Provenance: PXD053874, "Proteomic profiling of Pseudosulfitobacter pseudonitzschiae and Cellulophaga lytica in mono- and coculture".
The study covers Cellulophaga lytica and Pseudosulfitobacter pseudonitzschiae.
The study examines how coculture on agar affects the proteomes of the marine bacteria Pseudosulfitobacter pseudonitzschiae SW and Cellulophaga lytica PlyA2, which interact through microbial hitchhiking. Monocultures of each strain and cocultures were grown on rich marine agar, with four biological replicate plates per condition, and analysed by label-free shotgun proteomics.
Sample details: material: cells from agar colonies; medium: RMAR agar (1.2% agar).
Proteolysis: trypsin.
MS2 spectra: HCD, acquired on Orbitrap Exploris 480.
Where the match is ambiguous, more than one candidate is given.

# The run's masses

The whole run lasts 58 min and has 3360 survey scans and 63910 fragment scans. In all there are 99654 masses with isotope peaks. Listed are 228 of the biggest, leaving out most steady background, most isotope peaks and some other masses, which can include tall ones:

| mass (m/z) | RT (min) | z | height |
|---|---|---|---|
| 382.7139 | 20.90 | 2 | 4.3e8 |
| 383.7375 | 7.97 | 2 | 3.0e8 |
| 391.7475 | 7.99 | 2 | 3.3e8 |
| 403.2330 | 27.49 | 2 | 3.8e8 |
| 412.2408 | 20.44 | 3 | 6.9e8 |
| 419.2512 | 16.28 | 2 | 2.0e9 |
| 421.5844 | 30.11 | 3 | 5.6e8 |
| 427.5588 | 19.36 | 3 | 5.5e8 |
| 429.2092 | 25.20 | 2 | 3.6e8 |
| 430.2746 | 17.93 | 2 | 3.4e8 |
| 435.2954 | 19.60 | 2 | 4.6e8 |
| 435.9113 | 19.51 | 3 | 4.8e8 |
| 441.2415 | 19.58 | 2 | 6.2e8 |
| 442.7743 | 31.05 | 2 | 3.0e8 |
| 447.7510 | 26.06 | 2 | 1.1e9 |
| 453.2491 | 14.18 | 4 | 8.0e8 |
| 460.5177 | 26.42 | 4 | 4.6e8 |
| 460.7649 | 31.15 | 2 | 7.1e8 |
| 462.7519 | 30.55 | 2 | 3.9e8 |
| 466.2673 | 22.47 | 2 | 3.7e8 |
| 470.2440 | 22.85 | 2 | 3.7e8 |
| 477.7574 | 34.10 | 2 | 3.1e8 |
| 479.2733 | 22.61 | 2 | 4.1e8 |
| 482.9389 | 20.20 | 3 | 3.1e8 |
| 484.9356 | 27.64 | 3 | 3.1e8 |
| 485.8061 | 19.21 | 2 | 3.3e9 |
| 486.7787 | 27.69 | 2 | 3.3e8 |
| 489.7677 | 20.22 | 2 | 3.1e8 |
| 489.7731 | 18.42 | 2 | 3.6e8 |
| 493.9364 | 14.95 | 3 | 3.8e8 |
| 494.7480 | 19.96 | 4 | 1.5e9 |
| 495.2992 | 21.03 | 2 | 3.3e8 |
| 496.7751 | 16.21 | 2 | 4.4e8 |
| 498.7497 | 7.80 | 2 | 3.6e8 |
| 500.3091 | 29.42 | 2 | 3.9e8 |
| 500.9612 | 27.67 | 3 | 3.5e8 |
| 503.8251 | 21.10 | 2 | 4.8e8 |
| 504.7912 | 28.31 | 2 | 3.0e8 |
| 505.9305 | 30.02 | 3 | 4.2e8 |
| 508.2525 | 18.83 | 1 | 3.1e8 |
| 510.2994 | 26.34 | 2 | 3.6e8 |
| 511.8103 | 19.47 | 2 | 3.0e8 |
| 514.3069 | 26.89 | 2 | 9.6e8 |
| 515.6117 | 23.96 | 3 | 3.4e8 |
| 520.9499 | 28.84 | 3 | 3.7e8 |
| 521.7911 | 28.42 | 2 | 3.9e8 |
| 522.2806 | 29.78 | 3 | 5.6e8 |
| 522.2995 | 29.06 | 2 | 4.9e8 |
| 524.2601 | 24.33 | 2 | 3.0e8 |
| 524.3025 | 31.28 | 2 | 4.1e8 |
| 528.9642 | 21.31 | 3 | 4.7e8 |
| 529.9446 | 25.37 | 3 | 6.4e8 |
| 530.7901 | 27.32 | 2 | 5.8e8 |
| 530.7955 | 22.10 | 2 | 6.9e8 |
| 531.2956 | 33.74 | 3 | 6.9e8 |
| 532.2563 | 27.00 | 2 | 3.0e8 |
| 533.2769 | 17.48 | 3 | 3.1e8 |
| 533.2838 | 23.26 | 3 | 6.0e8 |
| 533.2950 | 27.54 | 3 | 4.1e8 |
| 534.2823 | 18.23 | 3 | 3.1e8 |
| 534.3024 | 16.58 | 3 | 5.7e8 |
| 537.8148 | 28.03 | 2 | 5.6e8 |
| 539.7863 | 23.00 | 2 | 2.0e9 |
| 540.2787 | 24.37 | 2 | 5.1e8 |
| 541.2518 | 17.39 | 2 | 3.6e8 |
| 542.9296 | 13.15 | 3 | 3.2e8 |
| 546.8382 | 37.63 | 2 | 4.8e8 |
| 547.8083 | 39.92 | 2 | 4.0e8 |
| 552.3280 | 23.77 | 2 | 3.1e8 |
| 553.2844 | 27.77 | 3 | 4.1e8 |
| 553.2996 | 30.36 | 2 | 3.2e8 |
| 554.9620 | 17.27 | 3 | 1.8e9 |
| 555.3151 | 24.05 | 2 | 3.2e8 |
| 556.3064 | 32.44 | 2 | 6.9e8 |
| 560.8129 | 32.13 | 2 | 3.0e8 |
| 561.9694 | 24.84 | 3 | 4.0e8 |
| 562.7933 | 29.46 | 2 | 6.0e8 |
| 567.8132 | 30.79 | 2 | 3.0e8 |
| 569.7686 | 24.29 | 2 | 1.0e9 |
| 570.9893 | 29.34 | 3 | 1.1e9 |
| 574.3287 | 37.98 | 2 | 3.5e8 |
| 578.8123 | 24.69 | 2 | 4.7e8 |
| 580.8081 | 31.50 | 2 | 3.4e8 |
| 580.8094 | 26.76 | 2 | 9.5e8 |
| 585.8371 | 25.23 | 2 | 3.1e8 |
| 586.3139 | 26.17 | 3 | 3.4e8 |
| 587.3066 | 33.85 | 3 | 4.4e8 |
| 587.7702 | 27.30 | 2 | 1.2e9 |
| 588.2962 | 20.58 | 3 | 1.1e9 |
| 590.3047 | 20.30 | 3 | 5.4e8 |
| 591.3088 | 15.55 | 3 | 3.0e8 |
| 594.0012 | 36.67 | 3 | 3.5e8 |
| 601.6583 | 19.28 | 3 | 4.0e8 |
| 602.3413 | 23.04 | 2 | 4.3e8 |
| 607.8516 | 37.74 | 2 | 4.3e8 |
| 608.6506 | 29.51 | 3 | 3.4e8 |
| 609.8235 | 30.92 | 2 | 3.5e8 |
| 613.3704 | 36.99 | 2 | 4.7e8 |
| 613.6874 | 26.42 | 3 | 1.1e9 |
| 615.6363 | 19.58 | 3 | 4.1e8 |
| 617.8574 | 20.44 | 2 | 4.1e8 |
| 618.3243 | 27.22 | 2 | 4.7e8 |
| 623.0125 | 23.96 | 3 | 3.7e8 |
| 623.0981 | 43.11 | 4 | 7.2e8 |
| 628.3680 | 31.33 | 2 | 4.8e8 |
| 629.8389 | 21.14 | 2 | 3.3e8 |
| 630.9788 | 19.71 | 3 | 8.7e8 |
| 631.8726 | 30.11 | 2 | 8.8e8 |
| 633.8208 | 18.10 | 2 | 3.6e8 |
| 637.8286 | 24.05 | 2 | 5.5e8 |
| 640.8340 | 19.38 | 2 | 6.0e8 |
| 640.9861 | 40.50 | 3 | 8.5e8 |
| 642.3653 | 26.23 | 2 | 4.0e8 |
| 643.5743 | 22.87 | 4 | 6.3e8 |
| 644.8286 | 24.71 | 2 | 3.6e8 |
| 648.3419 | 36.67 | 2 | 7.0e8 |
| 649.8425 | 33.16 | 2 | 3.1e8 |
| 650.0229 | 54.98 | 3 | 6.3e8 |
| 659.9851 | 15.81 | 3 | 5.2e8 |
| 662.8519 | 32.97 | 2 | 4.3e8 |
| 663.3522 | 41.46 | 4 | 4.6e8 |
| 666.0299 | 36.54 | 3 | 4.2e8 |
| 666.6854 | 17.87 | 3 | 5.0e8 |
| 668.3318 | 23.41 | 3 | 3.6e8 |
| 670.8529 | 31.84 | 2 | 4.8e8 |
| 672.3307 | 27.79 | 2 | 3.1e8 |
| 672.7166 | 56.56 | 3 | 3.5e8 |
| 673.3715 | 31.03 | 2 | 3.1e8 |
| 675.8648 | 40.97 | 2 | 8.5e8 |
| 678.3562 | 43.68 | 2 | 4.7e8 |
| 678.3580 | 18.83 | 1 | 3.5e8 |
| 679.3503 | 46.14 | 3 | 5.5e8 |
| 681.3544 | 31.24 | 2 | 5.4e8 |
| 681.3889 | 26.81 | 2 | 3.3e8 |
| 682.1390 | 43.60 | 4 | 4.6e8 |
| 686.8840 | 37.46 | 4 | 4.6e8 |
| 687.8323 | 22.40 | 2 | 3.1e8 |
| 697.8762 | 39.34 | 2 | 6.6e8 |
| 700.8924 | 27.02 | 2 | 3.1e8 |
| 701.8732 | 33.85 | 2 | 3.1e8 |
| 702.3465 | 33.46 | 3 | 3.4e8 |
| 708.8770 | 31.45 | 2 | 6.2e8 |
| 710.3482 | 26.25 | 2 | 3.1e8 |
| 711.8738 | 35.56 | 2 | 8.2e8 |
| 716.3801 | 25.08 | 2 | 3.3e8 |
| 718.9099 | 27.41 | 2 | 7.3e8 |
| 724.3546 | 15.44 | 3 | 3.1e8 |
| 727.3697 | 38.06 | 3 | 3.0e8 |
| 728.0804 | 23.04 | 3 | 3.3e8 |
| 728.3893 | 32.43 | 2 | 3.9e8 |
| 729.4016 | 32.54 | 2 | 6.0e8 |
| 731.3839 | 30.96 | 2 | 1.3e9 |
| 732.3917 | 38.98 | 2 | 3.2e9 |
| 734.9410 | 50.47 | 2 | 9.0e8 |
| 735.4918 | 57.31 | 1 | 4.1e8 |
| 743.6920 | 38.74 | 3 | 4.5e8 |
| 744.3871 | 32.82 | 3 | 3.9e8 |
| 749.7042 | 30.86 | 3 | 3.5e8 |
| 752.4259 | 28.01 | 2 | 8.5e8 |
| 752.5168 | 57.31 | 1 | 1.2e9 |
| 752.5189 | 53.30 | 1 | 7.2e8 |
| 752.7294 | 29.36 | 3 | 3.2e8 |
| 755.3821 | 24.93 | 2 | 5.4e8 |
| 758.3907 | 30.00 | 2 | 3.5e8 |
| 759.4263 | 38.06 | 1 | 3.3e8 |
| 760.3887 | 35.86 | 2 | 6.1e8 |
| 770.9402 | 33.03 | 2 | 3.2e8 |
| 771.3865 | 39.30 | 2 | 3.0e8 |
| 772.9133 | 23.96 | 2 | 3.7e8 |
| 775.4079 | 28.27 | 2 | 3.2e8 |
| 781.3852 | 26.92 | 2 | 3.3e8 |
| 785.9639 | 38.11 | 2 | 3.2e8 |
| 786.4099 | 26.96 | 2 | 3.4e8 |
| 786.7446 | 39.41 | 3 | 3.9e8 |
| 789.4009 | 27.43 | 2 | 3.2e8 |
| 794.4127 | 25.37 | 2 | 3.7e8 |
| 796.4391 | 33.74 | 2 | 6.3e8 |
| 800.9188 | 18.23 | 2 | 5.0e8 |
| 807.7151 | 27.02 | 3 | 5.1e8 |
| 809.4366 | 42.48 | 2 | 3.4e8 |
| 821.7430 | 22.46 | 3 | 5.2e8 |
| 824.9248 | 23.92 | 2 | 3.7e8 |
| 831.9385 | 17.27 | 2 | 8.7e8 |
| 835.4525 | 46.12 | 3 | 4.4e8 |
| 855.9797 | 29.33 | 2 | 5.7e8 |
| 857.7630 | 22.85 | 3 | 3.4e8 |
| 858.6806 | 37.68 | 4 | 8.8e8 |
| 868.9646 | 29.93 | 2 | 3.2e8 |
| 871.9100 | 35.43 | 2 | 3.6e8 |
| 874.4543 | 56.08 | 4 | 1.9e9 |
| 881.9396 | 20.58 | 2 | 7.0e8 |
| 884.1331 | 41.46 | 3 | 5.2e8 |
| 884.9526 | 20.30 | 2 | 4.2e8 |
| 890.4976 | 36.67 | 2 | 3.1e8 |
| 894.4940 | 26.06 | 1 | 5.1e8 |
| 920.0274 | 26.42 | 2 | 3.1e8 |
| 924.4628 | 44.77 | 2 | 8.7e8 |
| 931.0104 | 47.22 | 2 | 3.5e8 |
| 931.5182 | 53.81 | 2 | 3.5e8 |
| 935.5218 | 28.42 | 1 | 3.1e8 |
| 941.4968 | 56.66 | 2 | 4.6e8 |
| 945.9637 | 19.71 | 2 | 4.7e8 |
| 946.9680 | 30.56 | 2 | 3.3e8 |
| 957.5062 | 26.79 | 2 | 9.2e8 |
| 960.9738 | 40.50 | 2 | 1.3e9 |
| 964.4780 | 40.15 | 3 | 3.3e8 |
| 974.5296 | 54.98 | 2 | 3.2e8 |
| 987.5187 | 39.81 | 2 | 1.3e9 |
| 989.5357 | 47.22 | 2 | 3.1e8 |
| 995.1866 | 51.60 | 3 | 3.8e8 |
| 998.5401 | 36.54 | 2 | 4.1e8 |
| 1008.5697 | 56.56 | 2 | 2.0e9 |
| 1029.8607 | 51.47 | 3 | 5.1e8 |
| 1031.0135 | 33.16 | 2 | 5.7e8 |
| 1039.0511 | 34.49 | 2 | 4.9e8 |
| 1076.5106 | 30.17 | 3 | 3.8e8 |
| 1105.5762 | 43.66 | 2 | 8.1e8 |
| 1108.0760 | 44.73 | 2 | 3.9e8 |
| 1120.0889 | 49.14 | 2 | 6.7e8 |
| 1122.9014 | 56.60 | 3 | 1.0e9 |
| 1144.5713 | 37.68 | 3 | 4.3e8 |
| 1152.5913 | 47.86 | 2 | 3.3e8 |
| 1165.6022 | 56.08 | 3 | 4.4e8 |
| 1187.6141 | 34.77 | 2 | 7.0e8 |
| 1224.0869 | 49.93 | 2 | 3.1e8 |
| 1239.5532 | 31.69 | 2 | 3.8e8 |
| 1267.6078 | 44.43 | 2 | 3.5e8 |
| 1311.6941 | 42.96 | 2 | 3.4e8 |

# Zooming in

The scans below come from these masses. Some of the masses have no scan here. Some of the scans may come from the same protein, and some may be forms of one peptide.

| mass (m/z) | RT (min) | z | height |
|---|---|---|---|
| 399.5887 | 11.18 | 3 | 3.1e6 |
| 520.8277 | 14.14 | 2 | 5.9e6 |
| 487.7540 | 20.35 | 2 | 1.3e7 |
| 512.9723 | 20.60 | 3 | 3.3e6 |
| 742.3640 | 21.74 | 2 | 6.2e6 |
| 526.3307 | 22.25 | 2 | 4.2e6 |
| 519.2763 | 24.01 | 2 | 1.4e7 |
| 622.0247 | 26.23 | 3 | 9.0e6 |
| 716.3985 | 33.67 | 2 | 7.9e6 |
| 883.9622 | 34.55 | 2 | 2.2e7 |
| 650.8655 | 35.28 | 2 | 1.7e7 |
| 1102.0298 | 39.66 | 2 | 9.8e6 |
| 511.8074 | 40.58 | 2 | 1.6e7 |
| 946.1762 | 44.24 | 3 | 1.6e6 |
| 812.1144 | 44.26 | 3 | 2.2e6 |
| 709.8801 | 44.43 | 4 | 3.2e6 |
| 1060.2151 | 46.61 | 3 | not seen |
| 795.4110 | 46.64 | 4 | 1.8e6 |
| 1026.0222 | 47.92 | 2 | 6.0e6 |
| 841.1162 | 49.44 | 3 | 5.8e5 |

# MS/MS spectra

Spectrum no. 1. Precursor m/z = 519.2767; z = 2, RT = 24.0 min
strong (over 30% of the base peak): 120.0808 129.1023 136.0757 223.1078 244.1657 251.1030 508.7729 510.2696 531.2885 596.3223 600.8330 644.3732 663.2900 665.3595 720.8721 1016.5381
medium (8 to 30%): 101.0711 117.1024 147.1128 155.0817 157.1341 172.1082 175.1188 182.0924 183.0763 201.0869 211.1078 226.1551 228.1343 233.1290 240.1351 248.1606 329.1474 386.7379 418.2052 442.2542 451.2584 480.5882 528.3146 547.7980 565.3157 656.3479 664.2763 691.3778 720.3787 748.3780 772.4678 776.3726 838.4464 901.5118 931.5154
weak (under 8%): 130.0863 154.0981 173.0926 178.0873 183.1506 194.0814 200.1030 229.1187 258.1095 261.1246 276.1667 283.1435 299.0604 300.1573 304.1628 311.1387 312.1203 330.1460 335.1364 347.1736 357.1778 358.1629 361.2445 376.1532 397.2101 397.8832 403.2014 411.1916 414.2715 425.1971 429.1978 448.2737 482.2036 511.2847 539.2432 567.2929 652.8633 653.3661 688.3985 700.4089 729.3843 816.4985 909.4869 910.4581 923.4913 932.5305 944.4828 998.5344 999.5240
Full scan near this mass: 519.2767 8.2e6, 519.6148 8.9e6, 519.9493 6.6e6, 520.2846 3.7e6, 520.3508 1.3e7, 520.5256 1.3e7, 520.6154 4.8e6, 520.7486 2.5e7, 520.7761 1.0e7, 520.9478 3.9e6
Possible identities:
* QAFYNGIPK (prob. 99%)
Source protein: Patched family protein (Celly_1834, F0RC23)
Peak identities:
ion	m/z
y1	147.1128
y2	244.1657
y4	414.2715
y5	528.3146
y6	691.3778
y7	838.4464
y8	909.4869
b2	200.1030
b3	347.1736
y1-H2O	129.1023
y1-NH3	130.0863
y2-H2O	226.1551
y5-NH3	511.2847
b2-H2O	182.0924
b2-NH3	183.0763
b3-NH3	330.1460
b6-H2O	663.2900
b6-NH3	664.2763
b7-H2O	776.3726
a1	101.0711
a2	172.1082
precursor-H2O 2+	510.2696
int. YNG	335.1364
int. FYNG	482.2036
imm(F)	120.0808
imm(Y)	136.0757
Looks chimeric with: VQEAIDEKLLNER (3+), giving y1 175.1188, b2 228.1343, y2 304.1628, b3 357.1778, y3 418.2052, y4 531.2885, y5 644.3732, y6 772.4678, y7 901.5118, y8 1016.5381

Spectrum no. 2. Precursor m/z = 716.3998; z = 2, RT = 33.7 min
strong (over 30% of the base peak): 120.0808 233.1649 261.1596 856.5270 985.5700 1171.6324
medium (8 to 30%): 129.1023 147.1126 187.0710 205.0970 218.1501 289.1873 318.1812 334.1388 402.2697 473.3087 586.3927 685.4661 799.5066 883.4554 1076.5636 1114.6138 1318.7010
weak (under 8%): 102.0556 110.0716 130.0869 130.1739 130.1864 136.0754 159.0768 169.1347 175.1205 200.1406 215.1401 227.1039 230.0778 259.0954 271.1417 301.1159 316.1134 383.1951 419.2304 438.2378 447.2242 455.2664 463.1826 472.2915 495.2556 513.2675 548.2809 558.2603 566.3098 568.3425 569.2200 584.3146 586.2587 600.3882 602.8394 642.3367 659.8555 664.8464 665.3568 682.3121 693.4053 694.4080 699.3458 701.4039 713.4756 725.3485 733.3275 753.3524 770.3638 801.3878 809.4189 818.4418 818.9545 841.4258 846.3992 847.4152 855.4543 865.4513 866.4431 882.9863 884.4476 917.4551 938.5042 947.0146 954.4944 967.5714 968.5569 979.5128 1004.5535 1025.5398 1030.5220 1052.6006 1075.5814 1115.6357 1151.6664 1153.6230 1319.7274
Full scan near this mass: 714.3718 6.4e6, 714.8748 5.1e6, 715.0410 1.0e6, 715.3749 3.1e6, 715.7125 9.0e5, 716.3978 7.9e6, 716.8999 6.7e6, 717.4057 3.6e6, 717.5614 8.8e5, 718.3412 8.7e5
Possible identities:
* LFGEEGNVIAIAAK (prob. 99%)
Source protein: Patched family protein (Celly_1834, F0RC23)
Peak identities:
ion	m/z
y1	147.1126
y2	218.1501
y3	289.1873
y4	402.2697
y5	473.3087
y6	586.3927
y7	685.4661
y8	799.5066
y9	856.5270
y10	985.5700
y11	1114.6138
y12	1171.6324
y13	1318.7010
y13 2+	659.8555
b2	261.1596
b3	318.1812
b4	447.2242
b8	846.3992
b10	1030.5220
y1-H2O	129.1023
y1-NH3	130.0869
y2-H2O	200.1406
y12-H2O	1153.6230
b5-H2O	558.2603
a2	233.1649
a4	419.2304
int. GE-CO	159.0768
int. GE	187.0710
int. FG	205.0970
int. GNV	271.1417
int. EGN	301.1159
int. GEE	316.1134
int. FGE	334.1388
int. FGEE	463.1826
imm(E)	102.0556
imm(F)	120.0808

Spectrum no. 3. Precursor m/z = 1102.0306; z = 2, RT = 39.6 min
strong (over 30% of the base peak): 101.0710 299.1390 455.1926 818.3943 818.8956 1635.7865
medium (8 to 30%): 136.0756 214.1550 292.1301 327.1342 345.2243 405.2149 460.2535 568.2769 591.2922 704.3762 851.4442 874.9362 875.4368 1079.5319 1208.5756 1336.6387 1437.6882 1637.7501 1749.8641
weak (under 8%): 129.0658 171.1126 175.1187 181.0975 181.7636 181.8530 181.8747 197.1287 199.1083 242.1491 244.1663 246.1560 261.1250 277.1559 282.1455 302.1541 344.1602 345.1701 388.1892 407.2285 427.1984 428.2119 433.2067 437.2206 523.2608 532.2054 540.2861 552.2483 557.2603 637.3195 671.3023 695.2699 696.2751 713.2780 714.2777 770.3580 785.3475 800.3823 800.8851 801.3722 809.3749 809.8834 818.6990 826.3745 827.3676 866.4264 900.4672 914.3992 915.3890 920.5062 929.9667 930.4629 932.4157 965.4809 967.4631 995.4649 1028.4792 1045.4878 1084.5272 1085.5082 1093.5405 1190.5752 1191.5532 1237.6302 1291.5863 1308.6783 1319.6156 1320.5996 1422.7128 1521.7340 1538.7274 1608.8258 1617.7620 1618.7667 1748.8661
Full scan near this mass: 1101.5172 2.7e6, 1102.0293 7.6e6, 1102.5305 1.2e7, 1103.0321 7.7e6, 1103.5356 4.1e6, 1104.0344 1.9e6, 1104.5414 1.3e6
Possible identities:
* YYQLPTTQENNFIMDVAR (prob. 99%)
Source protein: Patched family protein (Celly_1834, F0RC23)
Peak identities:
ion	m/z
y1	175.1187
y2	246.1560
y3	345.2243
y4	460.2535
y5	591.2922
y6	704.3762
y7	851.4442
y8	965.4809
y9	1079.5319
y10	1208.5756
y11	1336.6387
y12	1437.6882
y13	1538.7274
y14	1635.7865
y14 2+	818.3943
y15	1748.8661
y15 2+	874.9362
b2	327.1342
b3	455.1926
b4	568.2769
y10-NH3	1191.5532
y11-NH3	1319.6156
y14-H2O	1617.7620
y14-NH3	1618.7667
y14-NH3 2+	809.8834
y15-NH3 2+	866.4264
y16-H2O 2+	929.9667
a2	299.1390
a3	427.1984
a4	540.2861
int. VA	171.1126
int. PT-H2O	181.0975
int. PT	199.1083
int. QL-CO	214.1550
int. QL	242.1491
int. YQ	292.1301
int. YQL	405.2149
int. PTTQ	428.2119
int. PTTQE	557.2603
int. PTTQEN	671.3023
imm(Q)	101.0710
imm(Y)	136.0756
y14 2+ M+1	818.8956
y15 2+ M+1	875.4368
y16-H2O 2+ M+1	930.4629
y15 M+1	1749.8641

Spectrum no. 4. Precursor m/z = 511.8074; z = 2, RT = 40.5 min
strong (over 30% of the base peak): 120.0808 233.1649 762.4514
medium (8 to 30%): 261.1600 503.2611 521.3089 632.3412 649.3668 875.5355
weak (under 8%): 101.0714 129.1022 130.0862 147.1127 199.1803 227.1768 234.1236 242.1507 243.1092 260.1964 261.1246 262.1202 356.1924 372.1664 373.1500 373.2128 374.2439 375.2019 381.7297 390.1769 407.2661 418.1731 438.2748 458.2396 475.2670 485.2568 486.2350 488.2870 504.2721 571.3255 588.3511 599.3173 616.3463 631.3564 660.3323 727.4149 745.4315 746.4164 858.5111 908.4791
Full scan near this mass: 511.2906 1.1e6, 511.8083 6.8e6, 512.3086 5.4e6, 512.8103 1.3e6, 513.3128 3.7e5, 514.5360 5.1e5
Possible identities:
* FLLQNFIK (prob. 99%)
Source protein: Patched family protein (Celly_1834, F0RC23)
Peak identities:
ion	m/z
y1	147.1127
y2	260.1964
y3	407.2661
y4	521.3089
y5	649.3668
y6	762.4514
y6 2+	381.7297
y7	875.5355
y7 2+	438.2748
b2	261.1600
b3	374.2439
b5	616.3463
y1-H2O	129.1022
y1-NH3	130.0862
y5-NH3	632.3412
y6-NH3	745.4315
y6-NH3 2+	373.2128
y7-NH3	858.5111
b5-NH3	599.3173
a2	233.1649
a5	588.3511
int. LL-CO	199.1803
int. LL	227.1768
int. NF-CO	234.1236
int. LQ	242.1507
int. QN	243.1092
int. NF	262.1202
int. LQN	356.1924
int. NFI	375.2019
int. QNF	390.1769
int. LQNF	503.2611
imm(Q)	101.0714
imm(F)	120.0808

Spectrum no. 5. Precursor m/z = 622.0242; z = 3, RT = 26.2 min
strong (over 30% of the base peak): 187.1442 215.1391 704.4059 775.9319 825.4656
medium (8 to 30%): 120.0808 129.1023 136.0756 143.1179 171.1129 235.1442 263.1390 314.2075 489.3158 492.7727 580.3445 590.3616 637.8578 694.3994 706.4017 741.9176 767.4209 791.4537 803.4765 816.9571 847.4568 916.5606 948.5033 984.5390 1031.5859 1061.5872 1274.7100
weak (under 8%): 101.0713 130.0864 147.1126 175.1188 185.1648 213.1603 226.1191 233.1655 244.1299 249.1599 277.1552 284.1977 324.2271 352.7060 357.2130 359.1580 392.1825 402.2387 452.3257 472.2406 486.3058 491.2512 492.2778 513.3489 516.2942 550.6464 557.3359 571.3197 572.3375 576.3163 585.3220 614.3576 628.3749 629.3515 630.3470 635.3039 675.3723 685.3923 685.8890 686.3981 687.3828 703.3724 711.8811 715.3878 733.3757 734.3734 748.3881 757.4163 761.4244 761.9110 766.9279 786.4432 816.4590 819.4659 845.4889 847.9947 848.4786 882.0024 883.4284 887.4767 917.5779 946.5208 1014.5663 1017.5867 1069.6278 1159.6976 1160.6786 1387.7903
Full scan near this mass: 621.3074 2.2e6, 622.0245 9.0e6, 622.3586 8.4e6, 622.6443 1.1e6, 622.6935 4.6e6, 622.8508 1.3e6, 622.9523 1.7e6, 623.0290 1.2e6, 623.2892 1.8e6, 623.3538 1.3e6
Possible identities:
* TLVYLDKDIVNTSVRK (prob. 99%)
Source protein: Patched family protein (Celly_1834, F0RC23)
Peak identities:
ion	m/z
y1	147.1126
y4	489.3158
y6	704.4059
y6 2+	352.7060
y7	803.4765
y7 2+	402.2387
y8	916.5606
y9	1031.5859
y9 2+	516.2942
y10 2+	580.3445
y12	1387.7903
y12 2+	694.3994
y13 2+	775.9319
y14 2+	825.4656
y14 3+	550.6464
y15 2+	882.0024
b2	215.1391
b3	314.2075
b5	590.3616
b8	948.5033
b9	1061.5872
b11	1274.7100
b11 2+	637.8578
y1-H2O	129.1023
y1-NH3	130.0864
y6-H2O	686.3981
y7-NH3	786.4432
y9-NH3	1014.5663
y12-H2O 2+	685.3923
y12-NH3 2+	685.8890
y13-H2O 2+	766.9279
y13-NH3 2+	767.4209
y14-NH3 2+	816.9571
b5-H2O	572.3375
b7-NH3	816.4590
a2	187.1442
int. LV-CO	185.1648
int. LV	213.1603
int. VY-CO	235.1442
int. DK	244.1299
int. YL-CO	249.1599
int. VY	263.1390
int. YL	277.1552
int. LDK	357.2130
int. DKD	359.1580
int. YLD	392.1825
int. LDKD	472.2406
int. VYLD	491.2512
imm(Y)	136.0756

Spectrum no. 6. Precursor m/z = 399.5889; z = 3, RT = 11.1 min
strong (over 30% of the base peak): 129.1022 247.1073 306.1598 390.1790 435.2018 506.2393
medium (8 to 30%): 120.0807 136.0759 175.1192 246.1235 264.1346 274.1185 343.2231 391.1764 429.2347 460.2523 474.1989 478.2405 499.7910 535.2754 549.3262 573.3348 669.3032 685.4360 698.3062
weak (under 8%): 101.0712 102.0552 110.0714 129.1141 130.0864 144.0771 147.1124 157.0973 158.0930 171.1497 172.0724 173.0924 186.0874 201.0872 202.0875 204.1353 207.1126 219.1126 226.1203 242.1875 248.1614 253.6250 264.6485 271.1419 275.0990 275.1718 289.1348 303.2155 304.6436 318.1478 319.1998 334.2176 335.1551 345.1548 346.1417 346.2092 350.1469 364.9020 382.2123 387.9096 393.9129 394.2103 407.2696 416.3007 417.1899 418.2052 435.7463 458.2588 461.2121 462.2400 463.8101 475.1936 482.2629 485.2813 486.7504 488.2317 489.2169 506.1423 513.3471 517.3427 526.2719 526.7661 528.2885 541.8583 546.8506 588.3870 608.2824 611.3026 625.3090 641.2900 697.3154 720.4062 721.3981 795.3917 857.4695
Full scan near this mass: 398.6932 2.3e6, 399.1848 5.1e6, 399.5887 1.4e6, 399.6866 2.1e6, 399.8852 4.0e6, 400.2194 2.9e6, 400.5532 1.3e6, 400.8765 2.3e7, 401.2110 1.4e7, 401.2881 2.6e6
Possible identities:
* NGVLKPATLKR (prob. 90%)
Source protein: Patched family protein (Celly_1834, F0RC23)
Peak identities:
ion	m/z
y1	175.1192
y2	303.2155
y3	416.3007
y4	517.3427
y5	588.3870
y6	685.4360
y6 2+	343.2231
y7 2+	407.2696
y8 2+	463.8101
y9 2+	513.3471
y10 2+	541.8583
b2	172.0724
b3	271.1419
y1-NH3	158.0930
y6-H2O 2+	334.2176
a2	144.0771
precursor-NH3 3+	393.9129
imm(R)	129.1141

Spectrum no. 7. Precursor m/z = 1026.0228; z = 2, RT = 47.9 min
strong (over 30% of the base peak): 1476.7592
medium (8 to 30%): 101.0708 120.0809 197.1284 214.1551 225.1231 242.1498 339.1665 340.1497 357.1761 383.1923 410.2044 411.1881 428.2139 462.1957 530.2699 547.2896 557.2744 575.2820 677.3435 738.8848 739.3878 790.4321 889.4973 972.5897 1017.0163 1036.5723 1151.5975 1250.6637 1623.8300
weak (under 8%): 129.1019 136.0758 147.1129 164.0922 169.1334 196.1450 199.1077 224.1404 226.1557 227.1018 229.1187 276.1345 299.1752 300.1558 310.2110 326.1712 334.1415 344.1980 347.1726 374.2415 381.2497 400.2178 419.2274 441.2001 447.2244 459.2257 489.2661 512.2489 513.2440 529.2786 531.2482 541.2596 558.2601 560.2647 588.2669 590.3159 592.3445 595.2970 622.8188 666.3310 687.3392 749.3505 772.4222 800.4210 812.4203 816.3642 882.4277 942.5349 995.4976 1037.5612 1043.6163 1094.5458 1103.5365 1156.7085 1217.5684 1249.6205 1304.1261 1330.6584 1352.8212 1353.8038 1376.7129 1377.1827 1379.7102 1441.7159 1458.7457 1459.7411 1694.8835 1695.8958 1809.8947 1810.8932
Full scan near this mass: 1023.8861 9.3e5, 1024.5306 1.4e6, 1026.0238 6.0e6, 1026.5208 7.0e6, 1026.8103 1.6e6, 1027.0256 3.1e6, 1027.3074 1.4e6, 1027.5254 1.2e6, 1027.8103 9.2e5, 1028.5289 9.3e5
Possible identities:
* QLDAFPEVDFVLSTDNLK (prob. 99%)
Source protein: Patched family protein (Celly_1834, F0RC23)
Peak identities:
ion	m/z
y1	147.1129
y3	374.2415
y4	489.2661
y5	590.3159
y6	677.3435
y7	790.4321
y8	889.4973
y9	1036.5723
y10	1151.5975
y11	1250.6637
y12	1379.7102
y13	1476.7592
y13 2+	738.8848
y14	1623.8300
y14 2+	812.4203
y15	1694.8835
y16	1809.8947
b2	242.1498
b3	357.1761
b4	428.2139
b5	575.2820
y1-H2O	129.1019
y7-H2O	772.4222
y13-H2O	1458.7457
y13-NH3	1459.7411
b2-H2O	224.1404
b2-NH3	225.1231
b3-H2O	339.1665
b3-NH3	340.1497
b4-H2O	410.2044
b4-NH3	411.1881
b5-H2O	557.2744
b5-NH3	558.2601
b8-H2O	882.4277
a1	101.0708
a2	214.1551
a4	400.2178
a5	547.2896
precursor-H2O 2+	1017.0163
int. PE-CO	199.1077
int. PE	227.1018
int. LD	229.1187
int. LDA	300.1558
int. PEV	326.1712
int. DAF	334.1415
int. PEVD	441.2001
int. LDAF	447.2244
int. PEVDF	588.2669
int. PEVDFV	687.3392
imm(F)	120.0809
y13 2+ M+1	739.3878
y15 M+1	1695.8958
y16 M+1	1810.8932

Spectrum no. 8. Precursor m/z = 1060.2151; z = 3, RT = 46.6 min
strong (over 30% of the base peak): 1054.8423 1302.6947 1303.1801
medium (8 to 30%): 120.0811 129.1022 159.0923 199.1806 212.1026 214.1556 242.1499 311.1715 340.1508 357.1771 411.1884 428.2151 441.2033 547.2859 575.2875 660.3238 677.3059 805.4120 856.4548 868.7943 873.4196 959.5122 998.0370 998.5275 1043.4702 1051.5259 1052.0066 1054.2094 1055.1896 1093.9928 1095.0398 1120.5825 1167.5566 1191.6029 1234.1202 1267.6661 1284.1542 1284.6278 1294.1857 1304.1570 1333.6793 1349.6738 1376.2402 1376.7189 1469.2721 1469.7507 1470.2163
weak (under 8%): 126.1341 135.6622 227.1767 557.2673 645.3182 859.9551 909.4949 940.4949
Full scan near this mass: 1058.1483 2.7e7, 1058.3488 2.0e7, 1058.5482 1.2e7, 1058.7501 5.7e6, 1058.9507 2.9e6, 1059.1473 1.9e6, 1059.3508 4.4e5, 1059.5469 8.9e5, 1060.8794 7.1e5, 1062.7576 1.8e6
Against scan 7, this peptide measures about 1127.59 Da heavier. The peaks in common include that scan's b2, b3, b4 and b5. Moved by the same mass, divided by the ion's charge: scan 7's y13 2+ to 1302.6947 (y23 2+ here).
Possible identities:
* QLDAFPEVDFVLSTDNLKELVKTEDGQK (prob. 90%)
Source protein: Patched family protein (Celly_1834, F0RC23)
Peak identities:
ion	m/z
y6	677.3059
y7	805.4120
y17 2+	959.5122
y23 2+	1302.6947
b2	242.1499
b3	357.1771
b4	428.2151
b5	575.2875
y1-H2O	129.1022
y23-NH3 2+	1294.1857
b3-NH3	340.1508
b4-NH3	411.1884
b5-H2O	557.2673
a2	214.1556
a5	547.2859
precursor-H2O 3+	1054.2094
imm(F)	120.0811

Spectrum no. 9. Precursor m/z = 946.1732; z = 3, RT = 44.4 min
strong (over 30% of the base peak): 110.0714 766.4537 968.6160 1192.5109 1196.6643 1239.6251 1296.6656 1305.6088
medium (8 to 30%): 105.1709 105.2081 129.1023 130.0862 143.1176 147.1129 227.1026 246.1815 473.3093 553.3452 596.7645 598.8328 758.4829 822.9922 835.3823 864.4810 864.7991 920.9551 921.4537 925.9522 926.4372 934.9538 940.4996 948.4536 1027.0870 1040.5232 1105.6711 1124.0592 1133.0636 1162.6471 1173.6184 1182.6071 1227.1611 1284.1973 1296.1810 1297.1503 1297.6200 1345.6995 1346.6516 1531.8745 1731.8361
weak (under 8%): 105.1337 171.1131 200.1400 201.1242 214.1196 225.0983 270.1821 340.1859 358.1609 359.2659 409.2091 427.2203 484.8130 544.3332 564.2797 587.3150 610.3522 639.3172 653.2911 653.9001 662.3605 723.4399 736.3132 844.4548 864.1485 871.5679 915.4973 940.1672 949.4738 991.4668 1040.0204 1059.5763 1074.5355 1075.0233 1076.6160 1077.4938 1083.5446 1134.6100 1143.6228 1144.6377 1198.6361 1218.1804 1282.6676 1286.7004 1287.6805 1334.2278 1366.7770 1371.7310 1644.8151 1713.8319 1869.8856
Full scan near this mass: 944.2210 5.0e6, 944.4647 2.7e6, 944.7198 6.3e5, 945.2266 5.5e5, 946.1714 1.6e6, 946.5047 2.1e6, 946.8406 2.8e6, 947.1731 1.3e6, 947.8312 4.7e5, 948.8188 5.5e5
Possible identities:
* MDRFGEVIEDIPELSHPISVVNLVK (prob. 99%)
Source protein: Patched family protein (Celly_1834, F0RC23)
Peak identities:
ion	m/z
y1	147.1129
y2	246.1815
y3	359.2659
y4	473.3093
y7	758.4829
y8	871.5679
y9	968.6160
y9 2+	484.8130
y10	1105.6711
y10 2+	553.3452
y14	1531.8745
y14 2+	766.4537
y15 2+	822.9922
y23 3+	864.1485
b6	736.3132
b7	835.3823
b8	948.4536
b9	1077.4938
b10	1192.5109
b10 2+	596.7645
b11	1305.6088
b14	1644.8151
b15	1731.8361
b16 2+	934.9538
b18 2+	1040.0204
b19 2+	1083.5446
b20 2+	1133.0636
b21 2+	1182.6071
b22 2+	1239.6251
b23 2+	1296.1810
b24 2+	1345.6995
y1-H2O	129.1023
y1-NH3	130.0862
y10-H2O 2+	544.3332
y23-H2O 2+	1286.7004
b15-H2O	1713.8319
b16-H2O 2+	925.9522
b16-NH3 2+	926.4372
b19-H2O 2+	1074.5355
b19-NH3 2+	1075.0233
b20-H2O 2+	1124.0592
precursor-H2O 3+	940.1672
precursor-NH3 3+	940.4996
int. LS	201.1242
int. VN	214.1196
int. SH	225.0983
int. PE	227.1026
int. IPE	340.1859
int. IED	358.1609
int. PELS	427.2203
int. PELSH	564.2797
imm(H)	110.0714
y23 3+ M+1	864.4810
b18 2+ M+1	1040.5232

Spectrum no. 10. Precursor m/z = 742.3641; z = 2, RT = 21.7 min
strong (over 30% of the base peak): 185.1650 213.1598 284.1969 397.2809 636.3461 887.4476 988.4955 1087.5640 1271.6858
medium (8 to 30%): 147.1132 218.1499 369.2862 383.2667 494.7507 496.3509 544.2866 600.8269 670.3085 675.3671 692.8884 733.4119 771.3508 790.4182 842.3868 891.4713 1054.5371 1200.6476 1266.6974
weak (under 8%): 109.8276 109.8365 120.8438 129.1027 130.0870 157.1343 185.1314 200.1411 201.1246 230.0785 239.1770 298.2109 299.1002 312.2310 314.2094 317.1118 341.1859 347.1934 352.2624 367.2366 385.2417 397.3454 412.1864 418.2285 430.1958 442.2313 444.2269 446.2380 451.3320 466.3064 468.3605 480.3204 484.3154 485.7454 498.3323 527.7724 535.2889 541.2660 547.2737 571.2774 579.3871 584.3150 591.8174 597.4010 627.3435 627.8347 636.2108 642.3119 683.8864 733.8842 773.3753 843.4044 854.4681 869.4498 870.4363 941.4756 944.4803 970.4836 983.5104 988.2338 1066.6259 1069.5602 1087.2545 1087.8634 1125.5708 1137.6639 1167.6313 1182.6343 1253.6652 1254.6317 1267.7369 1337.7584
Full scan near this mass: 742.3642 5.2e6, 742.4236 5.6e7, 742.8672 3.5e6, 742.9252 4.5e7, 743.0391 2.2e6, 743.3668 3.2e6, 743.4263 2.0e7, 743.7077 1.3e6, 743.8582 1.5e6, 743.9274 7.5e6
Possible identities:
* DNSLYTPEKFNR (prob. 90%)
Source protein: Patched family protein (Celly_1834, F0RC23)
Peak identities:
ion	m/z
y6	790.4182
y7	891.4713
y7 2+	446.2380
y8	1054.5371
y8 2+	527.7724
y9	1167.6313
y9 2+	584.3150
y10 2+	627.8347
b2	230.0785
b3	317.1118
b4	430.1958
y5-H2O	675.3671
b3-H2O	299.1002
b4-H2O	412.1864

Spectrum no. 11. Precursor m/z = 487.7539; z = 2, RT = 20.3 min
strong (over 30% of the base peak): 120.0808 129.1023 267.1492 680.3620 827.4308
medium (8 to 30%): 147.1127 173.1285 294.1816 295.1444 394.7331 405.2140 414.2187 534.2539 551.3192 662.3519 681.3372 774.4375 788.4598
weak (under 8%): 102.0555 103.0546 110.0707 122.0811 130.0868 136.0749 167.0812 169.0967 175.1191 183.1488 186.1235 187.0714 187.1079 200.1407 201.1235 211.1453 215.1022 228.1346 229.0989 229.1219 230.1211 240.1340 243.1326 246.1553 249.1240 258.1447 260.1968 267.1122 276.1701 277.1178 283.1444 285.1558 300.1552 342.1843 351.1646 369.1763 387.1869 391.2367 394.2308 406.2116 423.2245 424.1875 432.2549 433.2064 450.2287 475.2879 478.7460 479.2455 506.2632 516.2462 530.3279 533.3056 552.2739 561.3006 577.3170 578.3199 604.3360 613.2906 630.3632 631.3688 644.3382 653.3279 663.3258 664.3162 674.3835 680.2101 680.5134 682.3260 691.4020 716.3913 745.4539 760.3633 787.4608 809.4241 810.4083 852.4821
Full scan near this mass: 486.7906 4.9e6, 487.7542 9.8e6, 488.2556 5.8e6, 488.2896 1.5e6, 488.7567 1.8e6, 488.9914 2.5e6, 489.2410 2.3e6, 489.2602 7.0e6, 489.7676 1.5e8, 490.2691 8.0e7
Possible identities:
* FFEKEFK (prob. 99%)
Source protein: Patched family protein (Celly_1834, F0RC23)
Peak identities:
ion	m/z
y1	147.1127
y2	294.1816
y3	423.2245
y4	551.3192
y5	680.3620
y6	827.4308
y6 2+	414.2187
b2	295.1444
b3	424.1875
y1-H2O	129.1023
y1-NH3	130.0868
y2-H2O	276.1701
y3-H2O	405.2140
y4-H2O	533.3056
y5-H2O	662.3519
y6-H2O	809.4241
y6-NH3	810.4083
a2	267.1492
precursor-H2O 2+	478.7460
int. EK-H2O	240.1340
int. FE-CO	249.1240
int. EK	258.1447
int. FE	277.1178
int. EKE-H2O	369.1763
int. EKE	387.1869
int. FEKE	534.2539
imm(E)	102.0555
imm(F)	120.0808

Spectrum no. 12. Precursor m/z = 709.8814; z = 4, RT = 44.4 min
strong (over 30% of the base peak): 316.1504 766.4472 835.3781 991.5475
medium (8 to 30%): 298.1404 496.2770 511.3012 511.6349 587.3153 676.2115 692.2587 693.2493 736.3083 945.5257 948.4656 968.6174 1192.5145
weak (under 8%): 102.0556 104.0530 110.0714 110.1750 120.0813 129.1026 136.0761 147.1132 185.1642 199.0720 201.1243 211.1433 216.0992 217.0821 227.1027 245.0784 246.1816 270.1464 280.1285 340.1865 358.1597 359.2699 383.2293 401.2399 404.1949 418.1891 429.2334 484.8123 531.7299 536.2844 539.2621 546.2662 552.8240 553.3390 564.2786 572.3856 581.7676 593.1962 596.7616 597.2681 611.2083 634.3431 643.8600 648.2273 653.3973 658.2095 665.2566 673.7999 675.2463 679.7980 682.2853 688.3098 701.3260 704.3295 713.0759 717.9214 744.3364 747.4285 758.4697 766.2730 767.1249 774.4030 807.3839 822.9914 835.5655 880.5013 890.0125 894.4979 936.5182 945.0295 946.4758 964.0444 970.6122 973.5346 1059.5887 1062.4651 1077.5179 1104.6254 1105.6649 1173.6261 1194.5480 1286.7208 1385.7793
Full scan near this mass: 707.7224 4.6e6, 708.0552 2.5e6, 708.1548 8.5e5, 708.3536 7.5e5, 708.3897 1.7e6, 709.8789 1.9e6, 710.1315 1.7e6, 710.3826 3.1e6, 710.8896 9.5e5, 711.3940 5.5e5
The same neutral mass as scan 9, in a different charge state and at about the same time. Recurring here: scan 9's y3, y7, y9, y9 2+, y10, y10 2+, y14 2+ and y15 2+.
Possible identities:
* MDRFGEVIEDIPELSHPISVVNLVK (prob. 99%)
Source protein: Patched family protein (Celly_1834, F0RC23)
Peak identities:
ion	m/z
y1	147.1132
y2	246.1816
y3	359.2699
y5	572.3856
y7	758.4697
y9	968.6174
y9 2+	484.8123
y10	1105.6649
y10 2+	553.3390
y12 2+	653.3973
y13 2+	717.9214
y14 2+	766.4472
y14 3+	511.3012
y15 2+	822.9914
y16 2+	880.5013
y17 2+	945.0295
b6	736.3083
b7	835.3781
b7 2+	418.1891
b8	948.4656
b9	1077.5179
b9 2+	539.2621
b10	1192.5145
b10 2+	596.7616
y1-H2O	129.1026
y17-NH3 2+	936.5182
y23-H2O 2+	1286.7208
a7	807.3839
int. IPE	340.1865
int. IED	358.1597
int. PELSH	564.2786
imm(E)	102.0556
imm(M)	104.0530
imm(H)	110.0714
imm(F)	120.0813
y14 3+ M+1	511.6349
b10 2+ M+1	597.2681
y17 2+ M+1	945.5257

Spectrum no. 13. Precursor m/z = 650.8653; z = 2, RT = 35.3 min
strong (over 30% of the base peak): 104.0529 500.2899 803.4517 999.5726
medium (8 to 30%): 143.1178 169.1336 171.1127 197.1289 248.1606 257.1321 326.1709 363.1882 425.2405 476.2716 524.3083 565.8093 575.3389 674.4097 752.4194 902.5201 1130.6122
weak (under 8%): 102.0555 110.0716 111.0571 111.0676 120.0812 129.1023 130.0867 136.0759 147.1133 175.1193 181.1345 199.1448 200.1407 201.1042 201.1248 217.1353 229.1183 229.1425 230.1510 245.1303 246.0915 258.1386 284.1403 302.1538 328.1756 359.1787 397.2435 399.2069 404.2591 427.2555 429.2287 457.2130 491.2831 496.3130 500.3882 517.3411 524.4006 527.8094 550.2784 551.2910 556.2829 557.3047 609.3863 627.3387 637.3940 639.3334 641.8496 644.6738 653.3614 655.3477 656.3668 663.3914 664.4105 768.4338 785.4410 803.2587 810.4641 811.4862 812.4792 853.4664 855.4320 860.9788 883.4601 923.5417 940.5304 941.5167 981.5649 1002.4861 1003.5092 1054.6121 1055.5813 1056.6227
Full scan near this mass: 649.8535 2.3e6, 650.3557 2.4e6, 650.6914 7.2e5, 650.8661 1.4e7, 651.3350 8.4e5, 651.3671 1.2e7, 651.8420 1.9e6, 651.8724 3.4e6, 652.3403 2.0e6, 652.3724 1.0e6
Possible identities:
* GIMPVEVVIDTK (prob. 99%)
Source protein: Patched family protein (Celly_1834, F0RC23)
Peak identities:
ion	m/z
y1	147.1133
y2	248.1606
y3	363.1882
y4	476.2716
y5	575.3389
y6	674.4097
y7	803.4517
y8	902.5201
y9	999.5726
y9 2+	500.2899
y10	1130.6122
y10 2+	565.8093
b2	171.1127
b3	302.1538
b4	399.2069
y1-H2O	129.1023
y1-NH3	130.0867
y2-H2O	230.1510
y7-H2O	785.4410
y9-H2O	981.5649
y9-H2O 2+	491.2831
b3-H2O	284.1403
a2	143.1178
int. PV-CO	169.1336
int. PV	197.1289
int. VV	199.1448
int. VE-CO	201.1248
int. IM-CO	217.1353
int. VE	229.1183
int. IM	245.1303
int. PVE	326.1709
int. PVEV	425.2405
int. VEVV	427.2555
int. MPVE	457.2130
int. PVEVV	524.3083
int. PVEVVI	637.3940
imm(E)	102.0555
imm(M)	104.0529

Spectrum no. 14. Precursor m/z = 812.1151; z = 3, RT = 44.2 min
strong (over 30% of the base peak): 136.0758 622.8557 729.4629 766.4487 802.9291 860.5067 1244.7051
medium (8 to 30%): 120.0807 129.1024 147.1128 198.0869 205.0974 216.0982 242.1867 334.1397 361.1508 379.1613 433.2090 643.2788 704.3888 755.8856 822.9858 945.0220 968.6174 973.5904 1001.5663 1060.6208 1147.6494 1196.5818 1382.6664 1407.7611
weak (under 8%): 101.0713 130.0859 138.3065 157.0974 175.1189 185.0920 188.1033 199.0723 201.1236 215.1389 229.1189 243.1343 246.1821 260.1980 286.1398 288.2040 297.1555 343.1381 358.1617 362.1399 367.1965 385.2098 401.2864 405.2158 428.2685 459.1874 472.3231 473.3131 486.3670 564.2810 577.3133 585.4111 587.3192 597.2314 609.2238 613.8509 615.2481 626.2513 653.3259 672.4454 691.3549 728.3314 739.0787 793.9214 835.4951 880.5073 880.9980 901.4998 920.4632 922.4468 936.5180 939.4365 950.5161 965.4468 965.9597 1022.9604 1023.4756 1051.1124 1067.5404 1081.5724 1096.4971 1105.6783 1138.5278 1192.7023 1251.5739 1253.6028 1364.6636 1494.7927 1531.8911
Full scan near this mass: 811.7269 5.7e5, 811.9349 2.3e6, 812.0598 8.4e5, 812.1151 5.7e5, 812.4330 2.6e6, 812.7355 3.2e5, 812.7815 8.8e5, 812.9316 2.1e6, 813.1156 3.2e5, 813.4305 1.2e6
Relative to scan 12, the neutral mass is about 402.17 Da lighter. Recurring here: scan 12's y1, y2, y9, y10, y14 2+, y15 2+, y16 2+ and y17 2+. Shifted by that mass: that scan's b6 to 334.1397 (b3 here), b7 to 433.2090 (b4 here).
Possible identities:
* FGEVIEDIPELSHPISVVNLVK (prob. 99%)
Source protein: Patched family protein (Celly_1834, F0RC23)
Peak identities:
ion	m/z
y1	147.1128
y2	246.1821
y4	473.3131
y9	968.6174
y10	1105.6783
y11	1192.7023
y14	1531.8911
y14 2+	766.4487
y15 2+	822.9858
y16 2+	880.5073
y17 2+	945.0220
y18 2+	1001.5663
y19 2+	1051.1124
b2	205.0974
b3	334.1397
b4	433.2090
y1-H2O	129.1024
y1-NH3	130.0859
y17-NH3 2+	936.5180
a4	405.2158
int. GEV	286.1398
int. IED	358.1617
int. PELSH	564.2810
imm(F)	120.0807
Looks chimeric with: QSYPSSLMGSLALLR (2+), giving y1 175.1189, b2 216.0982, y2 288.2040, b3 379.1613, y3 401.2864, y4 472.3231, y5 585.4111, y6 672.4454, y7 729.4629, y8 860.5067, y9 973.5904, y10 1060.6208, y11 1147.6494, y12 1244.7051, y13 1407.7611, y14 1494.7927

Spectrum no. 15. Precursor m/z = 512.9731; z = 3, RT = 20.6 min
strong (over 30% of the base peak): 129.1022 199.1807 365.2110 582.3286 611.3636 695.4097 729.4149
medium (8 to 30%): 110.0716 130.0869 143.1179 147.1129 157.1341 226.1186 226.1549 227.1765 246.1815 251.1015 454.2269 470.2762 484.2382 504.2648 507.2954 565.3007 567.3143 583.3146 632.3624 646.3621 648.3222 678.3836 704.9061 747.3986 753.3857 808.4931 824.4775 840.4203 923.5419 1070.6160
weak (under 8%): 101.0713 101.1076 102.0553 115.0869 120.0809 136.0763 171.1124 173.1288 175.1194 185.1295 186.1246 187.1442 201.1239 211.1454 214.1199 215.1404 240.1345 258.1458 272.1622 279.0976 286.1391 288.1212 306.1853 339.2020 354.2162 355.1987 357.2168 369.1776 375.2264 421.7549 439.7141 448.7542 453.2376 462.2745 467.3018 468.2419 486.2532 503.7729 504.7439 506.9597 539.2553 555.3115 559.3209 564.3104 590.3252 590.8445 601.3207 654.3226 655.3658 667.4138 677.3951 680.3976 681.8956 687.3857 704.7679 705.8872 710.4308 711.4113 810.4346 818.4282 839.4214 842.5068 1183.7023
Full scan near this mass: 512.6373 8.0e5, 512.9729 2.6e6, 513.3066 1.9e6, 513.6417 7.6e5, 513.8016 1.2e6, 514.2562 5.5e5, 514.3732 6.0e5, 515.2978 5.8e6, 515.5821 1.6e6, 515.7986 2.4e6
Possible identities:
* KPQIDILPKEEVK (prob. 99%)
Source protein: Patched family protein (Celly_1834, F0RC23)
Peak identities:
ion	m/z
y1	147.1129
y2	246.1815
y3	375.2264
y4	504.2648
y5	632.3624
y6	729.4149
y6 2+	365.2110
y7	842.5068
y7 2+	421.7549
y9	1070.6160
y10	1183.7023
y12 2+	704.9061
y12 3+	470.2762
b2	226.1549
b3	354.2162
b4	467.3018
b5	582.3286
b6	695.4097
b7	808.4931
b11 2+	646.3621
y1-H2O	129.1022
y1-NH3	130.0869
y3-H2O	357.2168
y4-H2O	486.2532
y6-H2O	711.4113
y7-H2O	824.4775
b5-H2O	564.3104
b5-NH3	565.3007
b6-H2O	677.3951
b6-NH3	678.3836
b6-H2O 2+	339.2020
b12-NH3 2+	687.3857
a1	101.1076
a6	667.4138
precursor-H2O 3+	506.9597
precursor-NH3 3+	507.2954
int. IL-CO	199.1807
int. LP	211.1454
int. PQ	226.1186
int. IL	227.1765
int. KE-H2O	240.1345
int. KE	258.1458
int. PKE	355.1987
int. PQID	454.2269
int. PKEE	484.2382
int. PQIDI	567.3143
int. PQIDIL	680.3976
imm(Q)	101.0713
imm(E)	102.0553

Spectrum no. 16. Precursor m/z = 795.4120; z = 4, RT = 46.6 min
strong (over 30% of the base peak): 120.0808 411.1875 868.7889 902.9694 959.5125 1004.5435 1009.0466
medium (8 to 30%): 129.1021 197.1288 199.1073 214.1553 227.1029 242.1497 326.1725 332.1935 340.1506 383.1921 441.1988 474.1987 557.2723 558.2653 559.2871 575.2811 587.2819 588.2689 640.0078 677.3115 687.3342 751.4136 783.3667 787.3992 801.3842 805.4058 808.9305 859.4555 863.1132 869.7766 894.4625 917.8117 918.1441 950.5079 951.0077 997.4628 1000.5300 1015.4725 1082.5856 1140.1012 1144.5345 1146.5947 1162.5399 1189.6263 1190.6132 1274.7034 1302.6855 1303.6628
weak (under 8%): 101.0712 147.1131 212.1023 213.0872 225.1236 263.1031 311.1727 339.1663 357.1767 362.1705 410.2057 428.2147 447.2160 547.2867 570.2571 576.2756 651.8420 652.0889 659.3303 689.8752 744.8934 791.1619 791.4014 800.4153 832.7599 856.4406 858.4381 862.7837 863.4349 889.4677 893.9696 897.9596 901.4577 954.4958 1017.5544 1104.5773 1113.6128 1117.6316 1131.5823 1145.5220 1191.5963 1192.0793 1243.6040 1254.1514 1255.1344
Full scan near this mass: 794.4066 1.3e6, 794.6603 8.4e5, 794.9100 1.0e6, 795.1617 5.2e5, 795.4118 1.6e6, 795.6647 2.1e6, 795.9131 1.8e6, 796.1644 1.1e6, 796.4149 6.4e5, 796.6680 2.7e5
Same neutral mass as scan 8, in a different charge state and at about the same time. Recurring here: that scan's b2, b3, b4, b5, y6, y7, y17 2+ and y23 2+.
Possible identities:
* QLDAFPEVDFVLSTDNLKELVKTEDGQK (prob. 99%)
Source protein: Patched family protein (Celly_1834, F0RC23)
Peak identities:
ion	m/z
y1	147.1131
y3	332.1935
y4	447.2160
y6	677.3115
y7	805.4058
y9	1017.5544
y10	1146.5947
y11	1274.7034
y13 2+	751.4136
y14 2+	808.9305
y15 2+	859.4555
y16 2+	902.9694
y17 2+	959.5125
y17 3+	640.0078
y18 2+	1009.0466
y19 2+	1082.5856
y20 2+	1140.1012
y21 2+	1189.6263
y22 2+	1254.1514
y23 2+	1302.6855
y23 3+	868.7889
y24 3+	917.8117
b2	242.1497
b3	357.1767
b4	428.2147
b5	575.2811
b7	801.3842
b9	1015.4725
b10	1162.5399
y1-H2O	129.1021
y7-H2O	787.3992
y9-NH3	1000.5300
y14-NH3 2+	800.4153
y16-H2O 2+	893.9696
y16-NH3 2+	894.4625
y17-H2O 2+	950.5079
y17-NH3 2+	951.0077
y20-NH3 2+	1131.5823
b2-NH3	225.1236
b3-H2O	339.1663
b3-NH3	340.1506
b4-H2O	410.2057
b4-NH3	411.1875
b5-H2O	557.2723
b5-NH3	558.2653
b7-H2O	783.3667
b9-H2O	997.4628
b10-H2O	1144.5345
b10-NH3	1145.5220
b11-H2O	1243.6040
a1	101.0712
a2	214.1553
a5	547.2867
precursor-NH3 4+	791.1619
int. PE-CO	199.1073
int. PE	227.1029
int. DF	263.1031
int. PEV	326.1725
int. VDF	362.1705
int. PEVD	441.1988
int. PEVDF	588.2689
int. PEVDFV	687.3342
imm(F)	120.0808
y24 3+ M+1	918.1441

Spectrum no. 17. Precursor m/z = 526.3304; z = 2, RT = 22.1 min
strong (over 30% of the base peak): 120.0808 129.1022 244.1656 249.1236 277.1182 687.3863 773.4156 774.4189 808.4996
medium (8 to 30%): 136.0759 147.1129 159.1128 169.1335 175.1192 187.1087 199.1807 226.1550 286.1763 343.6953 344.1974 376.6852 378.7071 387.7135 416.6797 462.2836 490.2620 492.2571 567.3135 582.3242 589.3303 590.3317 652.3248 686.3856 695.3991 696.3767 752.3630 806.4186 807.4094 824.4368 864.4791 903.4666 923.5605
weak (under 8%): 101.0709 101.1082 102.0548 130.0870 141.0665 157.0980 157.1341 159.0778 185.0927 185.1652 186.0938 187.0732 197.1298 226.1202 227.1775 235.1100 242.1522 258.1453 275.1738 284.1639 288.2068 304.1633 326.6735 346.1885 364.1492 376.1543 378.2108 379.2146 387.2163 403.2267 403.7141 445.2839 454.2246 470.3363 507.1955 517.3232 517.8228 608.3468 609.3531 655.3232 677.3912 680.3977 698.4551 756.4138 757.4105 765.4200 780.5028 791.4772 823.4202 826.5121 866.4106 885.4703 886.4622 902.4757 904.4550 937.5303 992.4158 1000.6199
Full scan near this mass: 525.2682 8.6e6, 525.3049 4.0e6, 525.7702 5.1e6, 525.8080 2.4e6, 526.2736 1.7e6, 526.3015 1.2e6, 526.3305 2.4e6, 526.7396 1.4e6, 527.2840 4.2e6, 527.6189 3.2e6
Compared with scan 15, this peptide measures about 485.25 Da lighter. The peaks in common include that scan's b2, b5, b6, b7 and y1. Moved by the same mass, divided by the ion's charge: that scan's y6 to 244.1656 (y2 here), y10 to 698.4551 (y6 here), y12 2+ to 462.2836 (y8 2+ here).
Possible identities:
* KPQIDILPK (prob. 99%)
Source protein: Patched family protein (Celly_1834, F0RC23)
Peak identities:
ion	m/z
y1	147.1129
y2	244.1656
y4	470.3363
y6	698.4551
y7	826.5121
y8	923.5605
y8 2+	462.2836
b2	226.1550
b5	582.3242
b6	695.3991
b7	808.4996
y1-H2O	129.1022
y1-NH3	130.0870
b6-H2O	677.3912
b7-NH3	791.4772
a1	101.1082
a7	780.5028
precursor-H2O 2+	517.3232
precursor-NH3 2+	517.8228
imm(Q)	101.0709

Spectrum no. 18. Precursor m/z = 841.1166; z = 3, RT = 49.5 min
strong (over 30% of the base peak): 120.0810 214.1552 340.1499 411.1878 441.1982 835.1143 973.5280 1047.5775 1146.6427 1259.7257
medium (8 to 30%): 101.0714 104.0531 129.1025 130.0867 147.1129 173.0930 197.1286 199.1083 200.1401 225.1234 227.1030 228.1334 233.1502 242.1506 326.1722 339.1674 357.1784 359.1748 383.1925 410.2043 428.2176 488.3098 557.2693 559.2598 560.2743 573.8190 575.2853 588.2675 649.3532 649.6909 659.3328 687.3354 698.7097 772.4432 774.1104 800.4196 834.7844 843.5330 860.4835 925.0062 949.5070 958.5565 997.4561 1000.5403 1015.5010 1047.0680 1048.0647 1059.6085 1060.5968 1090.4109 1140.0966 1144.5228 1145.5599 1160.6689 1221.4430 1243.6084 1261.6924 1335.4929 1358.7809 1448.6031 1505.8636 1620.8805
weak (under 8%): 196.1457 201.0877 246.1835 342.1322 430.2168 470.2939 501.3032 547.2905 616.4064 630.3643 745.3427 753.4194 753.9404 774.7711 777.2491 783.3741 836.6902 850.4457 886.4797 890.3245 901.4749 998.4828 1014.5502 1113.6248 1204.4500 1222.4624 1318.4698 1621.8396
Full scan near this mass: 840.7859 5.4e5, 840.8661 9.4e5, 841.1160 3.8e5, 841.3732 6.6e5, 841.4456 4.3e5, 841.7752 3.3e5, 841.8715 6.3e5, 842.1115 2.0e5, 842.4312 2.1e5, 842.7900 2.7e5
Possible identities:
* QLDAFPEVDFVLSTDNLKELVK at M+1 (prob. 99%)
Source protein: Patched family protein (Celly_1834, F0RC23)
Peak identities:
ion	m/z
y1	147.1129
y2	246.1835
y4	488.3098
y5	616.4064
y7	843.5330
y8	958.5565
y9	1059.6085
y10	1146.6427
y10 2+	573.8190
y11	1259.7257
y11 2+	630.3643
y12	1358.7809
y13	1505.8636
y14	1620.8805
y15 2+	860.4835
y16 2+	925.0062
y17 2+	973.5280
y18 2+	1047.0680
y20 2+	1140.0966
b2	242.1506
b3	357.1784
b4	428.2176
b5	575.2853
y1-H2O	129.1025
y1-NH3	130.0867
y4-H2O	470.2939
b2-NH3	225.1234
b3-H2O	339.1674
b3-NH3	340.1499
b4-H2O	410.2043
b4-NH3	411.1878
b5-H2O	557.2693
b7-H2O	783.3741
b9-H2O	997.4561
b10-H2O	1144.5228
b11-H2O	1243.6084
a1	101.0714
a2	214.1552
a5	547.2905
precursor-H2O 3+	834.7844
precursor-NH3 3+	835.1143
int. PE-CO	199.1083
int. NL-CO	200.1401
int. PE	227.1030
int. NL	228.1334
int. PEV	326.1722
int. PEVD	441.1982
int. PEVDF	588.2675
int. PEVDFV	687.3354
imm(F)	120.0810
y18 2+ M+1	1047.5775

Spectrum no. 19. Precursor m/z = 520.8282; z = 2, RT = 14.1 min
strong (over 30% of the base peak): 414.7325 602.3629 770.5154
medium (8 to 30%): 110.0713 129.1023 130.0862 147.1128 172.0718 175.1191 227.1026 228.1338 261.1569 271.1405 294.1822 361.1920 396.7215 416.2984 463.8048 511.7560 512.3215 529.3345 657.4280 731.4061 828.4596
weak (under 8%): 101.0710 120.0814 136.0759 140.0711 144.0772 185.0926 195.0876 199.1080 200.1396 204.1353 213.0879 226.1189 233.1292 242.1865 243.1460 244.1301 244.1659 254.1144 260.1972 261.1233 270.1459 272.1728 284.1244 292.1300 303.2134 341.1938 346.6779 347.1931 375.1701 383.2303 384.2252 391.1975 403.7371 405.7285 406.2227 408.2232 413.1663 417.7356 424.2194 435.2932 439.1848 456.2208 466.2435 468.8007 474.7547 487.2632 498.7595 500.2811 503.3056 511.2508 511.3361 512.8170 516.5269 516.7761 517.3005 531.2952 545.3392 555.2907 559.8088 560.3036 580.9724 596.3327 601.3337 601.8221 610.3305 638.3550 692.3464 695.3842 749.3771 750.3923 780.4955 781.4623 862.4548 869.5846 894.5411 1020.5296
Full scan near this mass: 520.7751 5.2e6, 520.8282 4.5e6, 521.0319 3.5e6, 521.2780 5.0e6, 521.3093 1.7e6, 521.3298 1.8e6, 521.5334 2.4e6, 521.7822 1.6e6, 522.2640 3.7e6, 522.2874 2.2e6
Against scan 6, the neutral mass is about 156.10 Da lighter. The peaks in common include scan 6's b2 and b3. Moved by the same mass, divided by the ion's charge: that scan's y2 to 147.1128 (y1 here), y3 to 260.1972 (y2 here), y6 to 529.3345 (y5 here), y9 2+ to 435.2932 (y8 2+ here), y10 2+ to 463.8048 (y9 2+ here).
Possible identities:
* NGVLKPATLK (prob. 99%)
Source protein: Patched family protein (Celly_1834, F0RC23)
Peak identities:
ion	m/z
y1	147.1128
y2	260.1972
y5	529.3345
y6	657.4280
y7	770.5154
y8	869.5846
y8 2+	435.2932
y9 2+	463.8048
b2	172.0718
b3	271.1405
b4	384.2252
b5	512.3215
b8	781.4623
b9	894.5411
y1-H2O	129.1023
y1-NH3	130.0862
y2-H2O	242.1865
b3-NH3	254.1144
a2	144.0772
a3	243.1460
int. PAT	270.1459
int. PATL	383.2303

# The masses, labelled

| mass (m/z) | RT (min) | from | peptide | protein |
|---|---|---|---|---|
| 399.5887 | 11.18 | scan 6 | NGVLKPATLKR | Patched family protein (F0RC23) |
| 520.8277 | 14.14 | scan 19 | NGVLKPATLK | Patched family protein (F0RC23) |
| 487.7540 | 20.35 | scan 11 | FFEKEFK | Patched family protein (F0RC23) |
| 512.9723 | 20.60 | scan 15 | KPQIDILPKEEVK | Patched family protein (F0RC23) |
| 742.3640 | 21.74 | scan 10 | DNSLYTPEKFNR | Patched family protein (F0RC23) |
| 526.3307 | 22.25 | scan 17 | KPQIDILPK | Patched family protein (F0RC23) |
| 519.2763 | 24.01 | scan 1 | QAFYNGIPK | Patched family protein (F0RC23) |
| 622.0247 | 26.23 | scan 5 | TLVYLDKDIVNTSVRK | Patched family protein (F0RC23) |
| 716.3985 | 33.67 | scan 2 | LFGEEGNVIAIAAK | Patched family protein (F0RC23) |
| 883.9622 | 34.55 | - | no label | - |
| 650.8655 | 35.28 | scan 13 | GIMPVEVVIDTK | Patched family protein (F0RC23) |
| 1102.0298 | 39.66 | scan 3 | YYQLPTTQENNFIMDVAR | Patched family protein (F0RC23) |
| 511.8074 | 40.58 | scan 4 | FLLQNFIK | Patched family protein (F0RC23) |
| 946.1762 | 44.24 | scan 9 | MDRFGEVIEDIPELSHPISVVNLVK | Patched family protein (F0RC23) |
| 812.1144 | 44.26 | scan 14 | FGEVIEDIPELSHPISVVNLVK | Patched family protein (F0RC23) |
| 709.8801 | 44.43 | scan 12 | MDRFGEVIEDIPELSHPISVVNLVK | Patched family protein (F0RC23) |
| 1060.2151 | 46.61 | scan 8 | QLDAFPEVDFVLSTDNLKELVKTEDGQK | Patched family protein (F0RC23) |
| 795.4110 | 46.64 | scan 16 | QLDAFPEVDFVLSTDNLKELVKTEDGQK | Patched family protein (F0RC23) |
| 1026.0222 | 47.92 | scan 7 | QLDAFPEVDFVLSTDNLK | Patched family protein (F0RC23) |
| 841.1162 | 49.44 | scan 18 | QLDAFPEVDFVLSTDNLKELVK at M+1 | Patched family protein (F0RC23) |

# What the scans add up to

- Scans 1, 2, 3, 4, 5, 6, 7, 8, 9, 10, 11, 12, 13, 14, 15, 16, 17, 18 and 19: 17 peptides of Patched family protein (Celly_1834, F0RC23). These scans cover residues 68-93, 100-135, 172-187, 455-473, 476-511, 515-541 and 782-794 of its 805 residues.